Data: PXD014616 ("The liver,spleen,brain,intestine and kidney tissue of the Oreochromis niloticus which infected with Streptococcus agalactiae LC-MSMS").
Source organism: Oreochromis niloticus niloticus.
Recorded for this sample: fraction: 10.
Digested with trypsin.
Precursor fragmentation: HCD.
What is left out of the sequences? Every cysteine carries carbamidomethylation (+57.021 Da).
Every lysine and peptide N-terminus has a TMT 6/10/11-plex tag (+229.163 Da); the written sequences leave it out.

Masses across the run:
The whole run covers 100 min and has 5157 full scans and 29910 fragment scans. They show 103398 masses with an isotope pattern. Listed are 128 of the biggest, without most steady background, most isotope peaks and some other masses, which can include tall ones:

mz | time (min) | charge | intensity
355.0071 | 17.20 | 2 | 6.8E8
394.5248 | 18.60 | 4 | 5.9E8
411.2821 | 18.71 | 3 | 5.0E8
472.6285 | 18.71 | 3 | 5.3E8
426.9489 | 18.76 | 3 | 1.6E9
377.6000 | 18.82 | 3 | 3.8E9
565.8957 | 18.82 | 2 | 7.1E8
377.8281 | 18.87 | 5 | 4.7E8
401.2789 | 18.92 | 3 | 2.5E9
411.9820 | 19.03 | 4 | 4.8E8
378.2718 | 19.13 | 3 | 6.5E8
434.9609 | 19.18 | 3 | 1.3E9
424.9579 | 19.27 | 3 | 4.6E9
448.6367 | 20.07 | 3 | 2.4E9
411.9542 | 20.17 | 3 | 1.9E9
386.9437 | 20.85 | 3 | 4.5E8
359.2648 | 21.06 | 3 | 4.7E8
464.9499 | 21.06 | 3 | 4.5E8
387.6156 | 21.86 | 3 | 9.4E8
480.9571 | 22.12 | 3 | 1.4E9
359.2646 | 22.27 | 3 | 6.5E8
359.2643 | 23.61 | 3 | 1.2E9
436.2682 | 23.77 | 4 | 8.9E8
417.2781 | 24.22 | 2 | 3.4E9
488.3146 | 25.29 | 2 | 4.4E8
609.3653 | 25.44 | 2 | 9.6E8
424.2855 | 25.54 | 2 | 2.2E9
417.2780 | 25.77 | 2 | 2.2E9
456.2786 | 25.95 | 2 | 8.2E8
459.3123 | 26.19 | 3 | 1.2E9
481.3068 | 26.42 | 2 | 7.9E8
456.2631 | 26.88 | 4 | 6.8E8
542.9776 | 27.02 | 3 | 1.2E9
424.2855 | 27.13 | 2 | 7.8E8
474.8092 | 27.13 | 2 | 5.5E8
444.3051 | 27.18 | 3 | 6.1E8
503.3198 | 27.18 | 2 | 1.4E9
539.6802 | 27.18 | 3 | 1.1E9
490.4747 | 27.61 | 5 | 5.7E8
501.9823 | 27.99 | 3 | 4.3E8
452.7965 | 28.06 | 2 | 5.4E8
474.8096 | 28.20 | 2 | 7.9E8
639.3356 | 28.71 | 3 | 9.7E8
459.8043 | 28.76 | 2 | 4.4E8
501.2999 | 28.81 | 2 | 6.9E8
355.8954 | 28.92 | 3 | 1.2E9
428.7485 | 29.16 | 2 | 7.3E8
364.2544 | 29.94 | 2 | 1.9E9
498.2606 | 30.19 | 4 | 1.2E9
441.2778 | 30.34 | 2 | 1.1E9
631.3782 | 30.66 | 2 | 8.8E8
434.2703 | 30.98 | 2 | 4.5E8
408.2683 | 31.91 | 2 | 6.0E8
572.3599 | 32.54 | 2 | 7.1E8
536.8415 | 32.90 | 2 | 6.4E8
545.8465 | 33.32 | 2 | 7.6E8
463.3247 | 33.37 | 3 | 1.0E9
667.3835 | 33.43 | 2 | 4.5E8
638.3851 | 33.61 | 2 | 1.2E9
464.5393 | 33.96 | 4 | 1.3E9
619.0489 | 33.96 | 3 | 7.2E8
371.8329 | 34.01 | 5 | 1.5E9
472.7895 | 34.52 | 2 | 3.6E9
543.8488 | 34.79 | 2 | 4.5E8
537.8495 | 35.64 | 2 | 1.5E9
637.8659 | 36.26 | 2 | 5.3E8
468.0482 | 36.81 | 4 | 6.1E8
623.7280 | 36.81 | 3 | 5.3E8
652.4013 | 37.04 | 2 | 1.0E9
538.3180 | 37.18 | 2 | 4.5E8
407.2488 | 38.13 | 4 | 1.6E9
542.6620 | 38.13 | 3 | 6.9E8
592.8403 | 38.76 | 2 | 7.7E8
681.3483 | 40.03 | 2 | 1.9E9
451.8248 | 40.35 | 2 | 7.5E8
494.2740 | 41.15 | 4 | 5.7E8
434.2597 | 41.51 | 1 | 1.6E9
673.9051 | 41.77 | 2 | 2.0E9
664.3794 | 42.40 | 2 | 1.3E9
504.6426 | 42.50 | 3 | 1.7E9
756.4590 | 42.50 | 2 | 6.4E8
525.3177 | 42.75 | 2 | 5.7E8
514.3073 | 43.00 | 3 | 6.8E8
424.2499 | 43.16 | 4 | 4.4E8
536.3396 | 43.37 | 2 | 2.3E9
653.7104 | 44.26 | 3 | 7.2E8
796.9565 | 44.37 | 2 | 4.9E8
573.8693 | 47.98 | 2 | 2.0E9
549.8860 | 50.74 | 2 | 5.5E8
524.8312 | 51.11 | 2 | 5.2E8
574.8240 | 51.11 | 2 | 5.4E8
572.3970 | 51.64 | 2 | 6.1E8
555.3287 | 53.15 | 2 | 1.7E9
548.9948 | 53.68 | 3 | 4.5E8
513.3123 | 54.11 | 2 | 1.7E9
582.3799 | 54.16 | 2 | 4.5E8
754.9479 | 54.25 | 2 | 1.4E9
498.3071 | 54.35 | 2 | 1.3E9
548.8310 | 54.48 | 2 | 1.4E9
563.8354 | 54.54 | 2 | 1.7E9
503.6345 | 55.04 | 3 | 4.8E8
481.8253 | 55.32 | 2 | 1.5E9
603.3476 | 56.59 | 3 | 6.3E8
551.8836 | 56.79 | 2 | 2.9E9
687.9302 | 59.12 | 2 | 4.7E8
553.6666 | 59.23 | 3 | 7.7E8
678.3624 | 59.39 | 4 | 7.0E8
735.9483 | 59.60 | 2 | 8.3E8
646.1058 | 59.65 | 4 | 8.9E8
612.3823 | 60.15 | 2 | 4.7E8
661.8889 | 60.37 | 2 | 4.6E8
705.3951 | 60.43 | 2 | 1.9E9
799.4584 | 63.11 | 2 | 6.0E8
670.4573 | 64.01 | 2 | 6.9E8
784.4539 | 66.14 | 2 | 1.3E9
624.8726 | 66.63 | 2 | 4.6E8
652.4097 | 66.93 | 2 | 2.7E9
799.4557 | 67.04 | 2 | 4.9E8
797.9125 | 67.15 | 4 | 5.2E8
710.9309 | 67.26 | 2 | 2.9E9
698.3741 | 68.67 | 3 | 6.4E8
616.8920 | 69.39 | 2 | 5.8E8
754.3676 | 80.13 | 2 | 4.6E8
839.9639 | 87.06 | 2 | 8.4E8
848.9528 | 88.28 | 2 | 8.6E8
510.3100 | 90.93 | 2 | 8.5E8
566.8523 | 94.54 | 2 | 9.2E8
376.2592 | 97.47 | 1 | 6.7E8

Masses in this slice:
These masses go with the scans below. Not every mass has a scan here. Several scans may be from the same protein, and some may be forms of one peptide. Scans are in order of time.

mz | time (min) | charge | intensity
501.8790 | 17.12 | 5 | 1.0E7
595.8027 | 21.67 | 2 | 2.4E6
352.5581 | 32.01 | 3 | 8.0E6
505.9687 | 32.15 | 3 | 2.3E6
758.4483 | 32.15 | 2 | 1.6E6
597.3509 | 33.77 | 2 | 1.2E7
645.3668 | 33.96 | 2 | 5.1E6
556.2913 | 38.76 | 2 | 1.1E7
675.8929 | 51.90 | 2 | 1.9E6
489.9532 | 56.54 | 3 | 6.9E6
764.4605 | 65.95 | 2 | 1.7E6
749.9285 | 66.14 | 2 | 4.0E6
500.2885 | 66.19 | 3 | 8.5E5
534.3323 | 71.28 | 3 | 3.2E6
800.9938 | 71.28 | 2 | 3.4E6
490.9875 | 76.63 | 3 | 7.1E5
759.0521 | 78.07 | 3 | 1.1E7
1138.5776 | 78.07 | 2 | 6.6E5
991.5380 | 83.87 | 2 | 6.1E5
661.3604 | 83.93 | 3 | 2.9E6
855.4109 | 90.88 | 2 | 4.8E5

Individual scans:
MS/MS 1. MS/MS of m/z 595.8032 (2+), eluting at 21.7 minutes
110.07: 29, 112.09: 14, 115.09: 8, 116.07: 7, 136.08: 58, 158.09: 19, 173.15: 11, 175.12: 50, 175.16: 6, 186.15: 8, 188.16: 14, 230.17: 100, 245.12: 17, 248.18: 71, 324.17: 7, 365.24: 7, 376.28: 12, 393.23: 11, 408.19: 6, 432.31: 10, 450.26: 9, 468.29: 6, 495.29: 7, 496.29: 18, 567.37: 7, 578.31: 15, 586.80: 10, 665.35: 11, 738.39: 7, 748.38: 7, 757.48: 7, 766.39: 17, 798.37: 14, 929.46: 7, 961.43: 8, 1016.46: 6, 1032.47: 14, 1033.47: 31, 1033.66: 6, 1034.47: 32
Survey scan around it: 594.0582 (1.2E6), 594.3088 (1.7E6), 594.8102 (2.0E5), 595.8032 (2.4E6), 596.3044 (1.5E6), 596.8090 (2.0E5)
First choice: YGQSTYSR (confidence 99%)
Peak labels:
ion	m/z
y1	175.12
y7	798.37
b1	393.23
b2	450.26
b3	578.31
b4	665.35
b5	766.39
b6	929.46
y1-NH3	158.09
y2-NH3	245.12
y3-NH3	408.19
b5-H2O	748.38
a1	365.24
a5	738.39
parent-H2O²⁺	586.80
Imm-R-NH3	112.09
Imm-Y	136.08
cleaved tag	230.17

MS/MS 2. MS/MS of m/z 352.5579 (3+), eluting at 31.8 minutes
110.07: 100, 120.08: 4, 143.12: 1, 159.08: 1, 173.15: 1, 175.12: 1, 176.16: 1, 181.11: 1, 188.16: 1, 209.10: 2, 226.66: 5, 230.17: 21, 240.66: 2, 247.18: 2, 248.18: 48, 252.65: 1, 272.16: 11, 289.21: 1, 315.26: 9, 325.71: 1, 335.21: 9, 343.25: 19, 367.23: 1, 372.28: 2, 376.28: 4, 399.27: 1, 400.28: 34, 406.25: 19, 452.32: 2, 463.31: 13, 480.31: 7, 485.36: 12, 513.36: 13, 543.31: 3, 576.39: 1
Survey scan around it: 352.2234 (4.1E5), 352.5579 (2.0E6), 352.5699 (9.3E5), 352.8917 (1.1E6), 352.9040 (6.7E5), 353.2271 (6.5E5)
First choice: none found

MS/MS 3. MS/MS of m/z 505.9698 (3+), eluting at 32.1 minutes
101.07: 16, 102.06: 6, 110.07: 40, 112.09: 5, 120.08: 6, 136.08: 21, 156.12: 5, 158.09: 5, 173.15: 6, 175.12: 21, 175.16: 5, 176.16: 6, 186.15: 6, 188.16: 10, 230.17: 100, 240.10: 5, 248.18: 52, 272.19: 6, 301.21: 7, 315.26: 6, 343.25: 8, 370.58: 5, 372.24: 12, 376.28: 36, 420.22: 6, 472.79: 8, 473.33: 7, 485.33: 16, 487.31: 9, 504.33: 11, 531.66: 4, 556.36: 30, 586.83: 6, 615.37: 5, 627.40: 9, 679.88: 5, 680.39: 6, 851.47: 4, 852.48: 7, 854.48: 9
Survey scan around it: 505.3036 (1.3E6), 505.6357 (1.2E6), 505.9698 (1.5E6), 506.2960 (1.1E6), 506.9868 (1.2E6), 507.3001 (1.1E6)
First choice: AALAAQEQQK (confidence 99%)
Peak labels:
ion	m/z
y1	376.28
y2	504.33
b1	301.21
b2	372.24
b3	485.33
b4	556.36
b5	627.40
y2-NH3	487.31
y3-NH3	615.37
Imm-Q	101.07
Imm-E	102.06
cleaved tag	230.17

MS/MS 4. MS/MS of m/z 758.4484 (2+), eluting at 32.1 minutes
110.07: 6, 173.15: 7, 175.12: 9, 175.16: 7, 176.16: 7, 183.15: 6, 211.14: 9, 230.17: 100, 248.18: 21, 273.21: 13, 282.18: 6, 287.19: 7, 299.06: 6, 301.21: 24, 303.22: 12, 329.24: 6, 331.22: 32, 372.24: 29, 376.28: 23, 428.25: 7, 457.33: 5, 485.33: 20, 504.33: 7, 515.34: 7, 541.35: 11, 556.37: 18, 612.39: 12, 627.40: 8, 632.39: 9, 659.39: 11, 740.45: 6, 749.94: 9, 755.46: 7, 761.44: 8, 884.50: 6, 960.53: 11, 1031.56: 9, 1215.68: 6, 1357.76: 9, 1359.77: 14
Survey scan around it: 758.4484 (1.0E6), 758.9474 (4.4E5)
Same neutral mass as scan 3, at another charge and at about the same time. Recurring here: scan 3's b1, b2, b3, b4, b5, y1 and y2.
First choice: AALAAQEQQK (confidence 99%)
Peak labels:
ion	m/z
y1	376.28
y2	504.33
y3	632.39
y4	761.44
y6	960.53
y7	1031.56
y9	1215.68
b1	301.21
b2	372.24
b3	485.33
b4	556.37
b5	627.40
b6	755.46
b7	884.50
a1	273.21
a3	457.33
parent-NH3²⁺	749.94
cleaved tag	230.17

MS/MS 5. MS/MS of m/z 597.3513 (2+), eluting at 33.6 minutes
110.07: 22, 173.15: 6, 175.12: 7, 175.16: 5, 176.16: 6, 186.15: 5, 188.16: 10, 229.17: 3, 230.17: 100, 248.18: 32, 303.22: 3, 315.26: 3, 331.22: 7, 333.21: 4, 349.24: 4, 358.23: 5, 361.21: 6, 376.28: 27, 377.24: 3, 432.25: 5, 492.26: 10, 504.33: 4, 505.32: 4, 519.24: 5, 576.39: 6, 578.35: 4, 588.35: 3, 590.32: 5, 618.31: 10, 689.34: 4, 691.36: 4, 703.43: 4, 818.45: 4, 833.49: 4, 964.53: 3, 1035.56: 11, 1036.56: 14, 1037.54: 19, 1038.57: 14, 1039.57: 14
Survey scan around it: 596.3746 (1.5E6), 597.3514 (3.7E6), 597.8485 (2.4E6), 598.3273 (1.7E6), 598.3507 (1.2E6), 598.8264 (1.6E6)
First choice: MAADTVK (confidence 90%)
Peak labels:
ion	m/z
y1	376.28
y3	576.39
y6	833.49
b1	361.21
b2	432.25
b4	618.31
a1	333.21
a4	590.32
parent-H2O²⁺	588.35
cleaved tag	230.17

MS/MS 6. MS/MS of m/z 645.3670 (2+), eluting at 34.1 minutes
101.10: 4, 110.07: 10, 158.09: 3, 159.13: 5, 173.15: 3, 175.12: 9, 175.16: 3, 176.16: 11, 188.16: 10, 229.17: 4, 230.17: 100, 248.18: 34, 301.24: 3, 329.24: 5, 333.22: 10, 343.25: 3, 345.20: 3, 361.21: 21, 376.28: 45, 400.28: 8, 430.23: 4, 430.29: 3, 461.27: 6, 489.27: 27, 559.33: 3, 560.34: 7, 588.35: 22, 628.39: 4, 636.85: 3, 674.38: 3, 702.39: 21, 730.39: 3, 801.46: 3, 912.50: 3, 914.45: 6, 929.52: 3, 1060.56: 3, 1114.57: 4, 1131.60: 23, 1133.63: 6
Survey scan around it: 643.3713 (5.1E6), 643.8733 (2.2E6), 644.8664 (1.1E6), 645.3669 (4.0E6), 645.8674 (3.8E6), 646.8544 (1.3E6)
First choice: MQVNPDK (confidence 99%)
Peak labels:
ion	m/z
y1	376.28
y5	801.46
y6	929.52
b1	361.21
b2	489.27
b3	588.35
b4	702.39
b6	914.45
y6-NH3	912.50
a1	333.22
a2	461.27
a3	560.34
a4	674.38
parent-NH3²⁺	636.85
cleaved tag	230.17

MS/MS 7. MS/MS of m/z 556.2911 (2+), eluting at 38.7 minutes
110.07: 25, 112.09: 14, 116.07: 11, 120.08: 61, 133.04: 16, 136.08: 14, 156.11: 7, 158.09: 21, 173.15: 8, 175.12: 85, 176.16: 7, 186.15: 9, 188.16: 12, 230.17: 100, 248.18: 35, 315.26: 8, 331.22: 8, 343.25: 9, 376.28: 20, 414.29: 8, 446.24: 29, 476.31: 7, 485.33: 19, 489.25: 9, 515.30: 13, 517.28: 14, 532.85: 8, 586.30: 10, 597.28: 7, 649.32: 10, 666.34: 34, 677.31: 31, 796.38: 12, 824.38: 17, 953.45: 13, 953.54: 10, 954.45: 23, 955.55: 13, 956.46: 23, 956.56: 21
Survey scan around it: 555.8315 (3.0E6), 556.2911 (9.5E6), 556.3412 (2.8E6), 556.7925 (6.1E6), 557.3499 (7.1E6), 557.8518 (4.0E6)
First choice: TDACFIR (confidence 99%)
Peak labels:
ion	m/z
y1	175.12
y5	666.34
b1	331.22
b2	446.24
b3	517.28
b4	677.31
b5	824.38
y1-NH3	158.09
y5-NH3	649.32
a5	796.38
Imm-R-NH3	112.09
Imm-F	120.08
Imm-C(cam)	133.04
cleaved tag	230.17

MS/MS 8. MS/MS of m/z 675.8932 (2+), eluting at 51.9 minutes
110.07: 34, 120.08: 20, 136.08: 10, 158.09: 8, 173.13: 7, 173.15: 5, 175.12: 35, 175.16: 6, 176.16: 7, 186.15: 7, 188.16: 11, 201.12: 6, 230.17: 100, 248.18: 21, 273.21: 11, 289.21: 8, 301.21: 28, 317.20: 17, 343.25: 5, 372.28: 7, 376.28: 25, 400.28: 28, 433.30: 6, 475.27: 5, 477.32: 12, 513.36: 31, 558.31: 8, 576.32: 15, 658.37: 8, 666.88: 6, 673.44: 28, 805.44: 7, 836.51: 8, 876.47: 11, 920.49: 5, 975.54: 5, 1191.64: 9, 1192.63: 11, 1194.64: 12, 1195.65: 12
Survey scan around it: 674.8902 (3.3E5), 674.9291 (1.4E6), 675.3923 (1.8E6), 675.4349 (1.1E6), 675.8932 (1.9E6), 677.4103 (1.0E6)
First choice: SIGNGFAVTVR with an M+1 precursor (confidence 99%)
Peak labels:
ion	m/z
y1	175.12
y9	920.49
b1	317.20
b5	658.37
b6	805.44
b7	876.47
b8	975.54
y1-NH3	158.09
a1	289.21
parent-NH3²⁺	666.88
Imm-F	120.08
cleaved tag	230.17

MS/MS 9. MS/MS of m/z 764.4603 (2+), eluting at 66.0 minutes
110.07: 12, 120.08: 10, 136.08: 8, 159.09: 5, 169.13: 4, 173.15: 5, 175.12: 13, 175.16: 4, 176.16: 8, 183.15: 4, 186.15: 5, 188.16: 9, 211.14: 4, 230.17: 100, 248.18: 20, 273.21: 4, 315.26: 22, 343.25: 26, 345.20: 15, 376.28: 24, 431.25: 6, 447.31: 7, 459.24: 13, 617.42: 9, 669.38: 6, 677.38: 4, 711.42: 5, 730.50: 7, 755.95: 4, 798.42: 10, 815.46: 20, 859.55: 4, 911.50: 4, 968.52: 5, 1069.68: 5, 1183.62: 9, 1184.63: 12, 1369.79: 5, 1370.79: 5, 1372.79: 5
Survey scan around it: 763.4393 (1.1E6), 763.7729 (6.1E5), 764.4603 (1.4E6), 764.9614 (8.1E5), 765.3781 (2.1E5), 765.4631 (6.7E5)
First choice: DNPLELGLAK (confidence 99%)
Peak labels:
ion	m/z
y1	376.28
y2	447.31
y4	617.42
y5	730.50
y6	859.55
y8	1069.68
b1	345.20
b2	459.24
b4	669.38
b5	798.42
b6	911.50
b7	968.52
a2	431.25
parent-NH3²⁺	755.95
cleaved tag	230.17

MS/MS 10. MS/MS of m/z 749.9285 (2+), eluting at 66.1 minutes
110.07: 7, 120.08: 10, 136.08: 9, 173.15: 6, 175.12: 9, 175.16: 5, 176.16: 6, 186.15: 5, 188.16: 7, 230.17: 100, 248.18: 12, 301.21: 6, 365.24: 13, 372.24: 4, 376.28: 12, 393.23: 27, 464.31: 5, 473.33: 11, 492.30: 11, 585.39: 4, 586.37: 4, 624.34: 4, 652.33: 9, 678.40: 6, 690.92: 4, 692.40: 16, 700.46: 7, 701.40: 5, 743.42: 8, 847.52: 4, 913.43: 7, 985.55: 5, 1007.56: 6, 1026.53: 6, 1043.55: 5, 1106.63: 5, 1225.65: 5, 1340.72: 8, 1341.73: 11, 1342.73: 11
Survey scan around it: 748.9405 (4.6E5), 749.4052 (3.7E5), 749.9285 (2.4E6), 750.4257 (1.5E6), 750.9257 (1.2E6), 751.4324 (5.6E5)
First choice: YVCFGGLKP (confidence 99%)
Peak labels:
ion	m/z
y2	473.33
y5	700.46
y6	847.52
y7	1007.56
y8	1106.63
b1	393.23
b2	492.30
b3	652.33
b6	913.43
b7	1026.53
b8²⁺	692.40
a1	365.24
a2	464.31
a3	624.34
internal-GGLK	585.39
Imm-F	120.08
Imm-Y	136.08
cleaved tag	230.17

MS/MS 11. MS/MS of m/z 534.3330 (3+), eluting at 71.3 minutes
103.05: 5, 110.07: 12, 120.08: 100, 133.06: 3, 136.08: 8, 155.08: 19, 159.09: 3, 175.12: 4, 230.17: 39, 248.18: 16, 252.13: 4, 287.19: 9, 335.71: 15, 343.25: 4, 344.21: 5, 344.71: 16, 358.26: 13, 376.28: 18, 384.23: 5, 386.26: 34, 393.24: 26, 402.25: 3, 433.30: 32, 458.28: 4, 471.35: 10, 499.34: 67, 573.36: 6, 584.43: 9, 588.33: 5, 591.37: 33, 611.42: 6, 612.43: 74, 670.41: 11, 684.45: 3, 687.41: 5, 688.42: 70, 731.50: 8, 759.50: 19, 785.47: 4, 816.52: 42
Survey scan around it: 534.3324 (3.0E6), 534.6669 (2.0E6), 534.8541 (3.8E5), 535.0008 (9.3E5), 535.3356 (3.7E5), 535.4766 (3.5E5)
First choice: GVLLFGPPGTGK (confidence 99%)
Peak labels:
ion	m/z
y1	376.28
y2	433.30
y4	591.37
y5	688.42
y5²⁺	344.71
y6	785.47
y6²⁺	393.24
b1	287.19
b2	386.26
b3	499.34
b4	612.43
b5	759.50
b6	816.52
y4-H2O	573.36
y5-H2O	670.41
y5-H2O²⁺	335.71
y6-H2O²⁺	384.23
a2	358.26
a3	471.35
a4	584.43
a5	731.50
internal-GP	155.08
internal-GPP	252.13
Imm-F	120.08
cleaved tag	230.17

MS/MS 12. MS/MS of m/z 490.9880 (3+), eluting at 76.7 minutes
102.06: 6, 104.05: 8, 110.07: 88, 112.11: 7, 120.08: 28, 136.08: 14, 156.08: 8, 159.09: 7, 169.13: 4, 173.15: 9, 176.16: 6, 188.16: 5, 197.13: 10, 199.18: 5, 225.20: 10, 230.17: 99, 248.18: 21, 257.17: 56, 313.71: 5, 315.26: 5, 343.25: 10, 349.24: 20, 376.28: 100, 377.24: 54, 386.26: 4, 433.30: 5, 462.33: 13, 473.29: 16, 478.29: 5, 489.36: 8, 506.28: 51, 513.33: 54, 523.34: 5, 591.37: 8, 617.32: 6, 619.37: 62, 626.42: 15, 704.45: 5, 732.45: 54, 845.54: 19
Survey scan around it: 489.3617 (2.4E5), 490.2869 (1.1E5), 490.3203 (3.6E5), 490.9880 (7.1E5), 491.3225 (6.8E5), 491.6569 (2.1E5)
First choice: FELLLLHK (confidence 99%)
Peak labels:
ion	m/z
y1	376.28
y2	513.33
y2²⁺	257.17
y3	626.42
y3²⁺	313.71
b1	377.24
b2	506.28
b3	619.37
b4	732.45
b5	845.54
a1	349.24
a2	478.29
a3	591.37
a4	704.45
Imm-E	102.06
Imm-H	110.07
Imm-F	120.08
cleaved tag	230.17

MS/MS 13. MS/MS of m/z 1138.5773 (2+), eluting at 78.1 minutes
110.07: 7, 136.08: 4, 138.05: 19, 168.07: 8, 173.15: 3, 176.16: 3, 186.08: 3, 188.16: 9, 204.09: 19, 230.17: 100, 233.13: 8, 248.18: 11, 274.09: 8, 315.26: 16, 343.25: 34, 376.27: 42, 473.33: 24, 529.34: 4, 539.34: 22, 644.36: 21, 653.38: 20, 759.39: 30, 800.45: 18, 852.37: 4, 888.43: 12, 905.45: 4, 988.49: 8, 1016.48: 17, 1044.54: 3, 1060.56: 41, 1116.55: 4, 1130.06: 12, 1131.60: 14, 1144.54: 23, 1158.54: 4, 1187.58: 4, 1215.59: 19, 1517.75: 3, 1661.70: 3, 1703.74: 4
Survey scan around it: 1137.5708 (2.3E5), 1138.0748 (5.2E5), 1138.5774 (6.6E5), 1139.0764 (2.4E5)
First choice: LWDDEQQAPYFNYK with an M+1 precursor (confidence 99%)
Peak labels:
ion	m/z
y1	376.27
y2	539.34
y3	653.38
y4	800.45
y6	1060.56
y7	1131.60
b1	343.25
b2	529.34
b3	644.36
b4	759.39
b5	888.43
b6	1016.48
b7	1144.54
b8	1215.59
a1	315.26
a6	988.49
a7	1116.55
a8	1187.58
Imm-Y	136.08
cleaved tag	230.17

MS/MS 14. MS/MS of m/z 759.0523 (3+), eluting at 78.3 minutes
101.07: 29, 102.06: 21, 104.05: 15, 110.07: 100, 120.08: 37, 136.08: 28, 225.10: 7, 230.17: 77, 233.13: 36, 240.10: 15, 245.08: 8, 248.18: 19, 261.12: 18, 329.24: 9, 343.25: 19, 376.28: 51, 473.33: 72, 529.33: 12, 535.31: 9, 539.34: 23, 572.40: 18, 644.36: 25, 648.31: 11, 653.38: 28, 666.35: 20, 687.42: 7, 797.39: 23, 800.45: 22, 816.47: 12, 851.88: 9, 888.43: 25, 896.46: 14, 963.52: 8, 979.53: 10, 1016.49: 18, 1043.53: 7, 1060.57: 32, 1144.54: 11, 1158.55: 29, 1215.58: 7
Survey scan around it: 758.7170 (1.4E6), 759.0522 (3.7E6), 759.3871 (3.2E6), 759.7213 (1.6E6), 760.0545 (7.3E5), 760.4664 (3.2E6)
First choice: LWDDEQQAPYFNYK (confidence 99%)
Peak labels:
ion	m/z
y1	376.28
y2	539.34
y3	653.38
y4	800.45
y5	963.52
y6	1060.57
b1	343.25
b2	529.33
b3	644.36
b5	888.43
b6	1016.49
b7	1144.54
b8	1215.58
y6-NH3	1043.53
Imm-Q	101.07
Imm-E	102.06
Imm-F	120.08
Imm-Y	136.08
cleaved tag	230.17
Probably co-isolated: GTFMMVFDHYEDVPK, charge 3, m/z 758.72; its peaks: y2 473.33, b3 535.31, y3 572.40, b4 666.35, y4 687.42, b5 797.39, y5 816.47, b6 896.46, y6 979.53, b8 1158.55

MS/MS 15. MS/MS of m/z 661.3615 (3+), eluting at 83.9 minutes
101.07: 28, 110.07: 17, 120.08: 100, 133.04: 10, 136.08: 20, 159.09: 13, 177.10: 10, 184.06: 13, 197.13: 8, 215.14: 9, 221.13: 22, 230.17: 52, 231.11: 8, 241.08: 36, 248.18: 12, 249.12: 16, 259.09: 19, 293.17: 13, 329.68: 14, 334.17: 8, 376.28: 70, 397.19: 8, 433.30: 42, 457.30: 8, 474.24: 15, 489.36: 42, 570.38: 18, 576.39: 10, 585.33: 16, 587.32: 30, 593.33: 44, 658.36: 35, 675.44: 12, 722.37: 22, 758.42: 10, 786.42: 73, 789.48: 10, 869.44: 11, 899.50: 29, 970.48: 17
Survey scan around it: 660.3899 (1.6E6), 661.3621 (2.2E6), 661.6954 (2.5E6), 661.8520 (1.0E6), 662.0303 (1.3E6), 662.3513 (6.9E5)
First choice: DELAQLITFECGK (confidence 99%)
Peak labels:
ion	m/z
y1	376.28
y2	433.30
y3	593.33
y4	722.37
y5	869.44
y6	970.48
b2	474.24
b3	587.32
b4	658.36
b5	786.42
b6	899.50
a5	758.42
internal-IT-H2O	197.13
internal-IT	215.14
internal-TF-CO	221.13
internal-TF-H2O	231.11
internal-TF	249.12
Imm-Q	101.07
Imm-F	120.08
Imm-C(cam)	133.04
cleaved tag	230.17

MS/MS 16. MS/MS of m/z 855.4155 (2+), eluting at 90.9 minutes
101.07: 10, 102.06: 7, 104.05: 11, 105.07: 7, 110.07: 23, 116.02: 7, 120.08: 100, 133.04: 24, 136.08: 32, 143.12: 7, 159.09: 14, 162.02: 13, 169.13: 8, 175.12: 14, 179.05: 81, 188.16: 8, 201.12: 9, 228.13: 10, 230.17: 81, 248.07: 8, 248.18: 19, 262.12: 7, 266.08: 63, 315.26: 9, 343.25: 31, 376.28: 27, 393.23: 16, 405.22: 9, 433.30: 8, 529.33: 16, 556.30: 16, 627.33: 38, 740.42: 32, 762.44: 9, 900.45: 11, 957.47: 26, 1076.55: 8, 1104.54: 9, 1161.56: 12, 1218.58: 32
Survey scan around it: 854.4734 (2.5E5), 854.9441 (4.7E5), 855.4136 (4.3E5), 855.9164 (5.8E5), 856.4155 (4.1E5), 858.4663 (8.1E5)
First choice: YYALCGFGGILSC (confidence 99%)
Peak labels:
ion	m/z
y1	179.05
y2	266.08
b1	393.23
b2	556.30
b3	627.33
b4	740.42
b5	900.45
b6	957.47
b7	1104.54
b8	1161.56
b9	1218.58
y2-H2O	248.07
a7	1076.55
internal-LS	201.12
internal-GGI	228.13
internal-GFG	262.12
Imm-F	120.08
Imm-C(cam)	133.04
Imm-Y	136.08
cleaved tag	230.17

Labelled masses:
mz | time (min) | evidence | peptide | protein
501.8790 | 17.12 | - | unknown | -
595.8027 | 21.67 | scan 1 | YGQSTYSR | PSMC2
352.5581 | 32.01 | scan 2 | unknown | -
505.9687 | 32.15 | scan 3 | AALAAQEQQK | lrrc59
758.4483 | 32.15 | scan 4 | AALAAQEQQK | lrrc59
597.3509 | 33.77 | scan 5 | MAADTVK | ALDH5A1
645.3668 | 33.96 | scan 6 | MQVNPDK | a variant or close relative of SLC25A3
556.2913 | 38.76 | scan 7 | TDACFIR | PSMC2
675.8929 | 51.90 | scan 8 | SIGNGFAVTVR with an M+1 precursor | SLC25A3
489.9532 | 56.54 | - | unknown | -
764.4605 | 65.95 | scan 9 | DNPLELGLAK | lrrc59
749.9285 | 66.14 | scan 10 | YVCFGGLKP | ALDH5A1
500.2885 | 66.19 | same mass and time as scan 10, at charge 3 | YVCFGGLKP | ALDH5A1
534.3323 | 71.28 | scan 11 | GVLLFGPPGTGK | PSMC2
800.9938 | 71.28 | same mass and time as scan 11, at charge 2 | GVLLFGPPGTGK | PSMC2
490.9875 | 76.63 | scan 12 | FELLLLHK | ALDH5A1
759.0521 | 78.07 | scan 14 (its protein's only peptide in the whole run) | LWDDEQQAPYFNYK | CTBS (rests on one peptide)
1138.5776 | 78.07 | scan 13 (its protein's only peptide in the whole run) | LWDDEQQAPYFNYK with an M+1 precursor | CTBS (rests on one peptide)
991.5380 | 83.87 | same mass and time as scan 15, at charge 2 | DELAQLITFECGK | ALDH5A1
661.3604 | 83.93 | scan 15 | DELAQLITFECGK | ALDH5A1
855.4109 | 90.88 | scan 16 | YYALCGFGGILSC | SLC25A3

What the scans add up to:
- Scans 1, 7 and 11: 3 peptides of 26S proteasome regulatory subunit 7 (PSMC2, A0A669EVK2). These scans cover residues 90-97, 265-276 and 287-293 of its 487 residues.
- Scans 3, 4 and 9: 2 peptides of Leucine-rich repeat-containing protein 59 (lrrc59, I3JMK7). These scans cover residues 116-125 and 207-216 of its 324 residues.
- Scans 5, 10, 12 and 15: 4 peptides of Succinate-semialdehyde dehydrogenase (ALDH5A1, A0A669F4D3). These scans cover residues 117-137, 284-290 and 516-524 of its 524 residues.
- Scans 6, 8 and 16: 3 peptides of Solute carrier family 25 member 3 (SLC25A3, A0A669F7W2) or of its close relatives.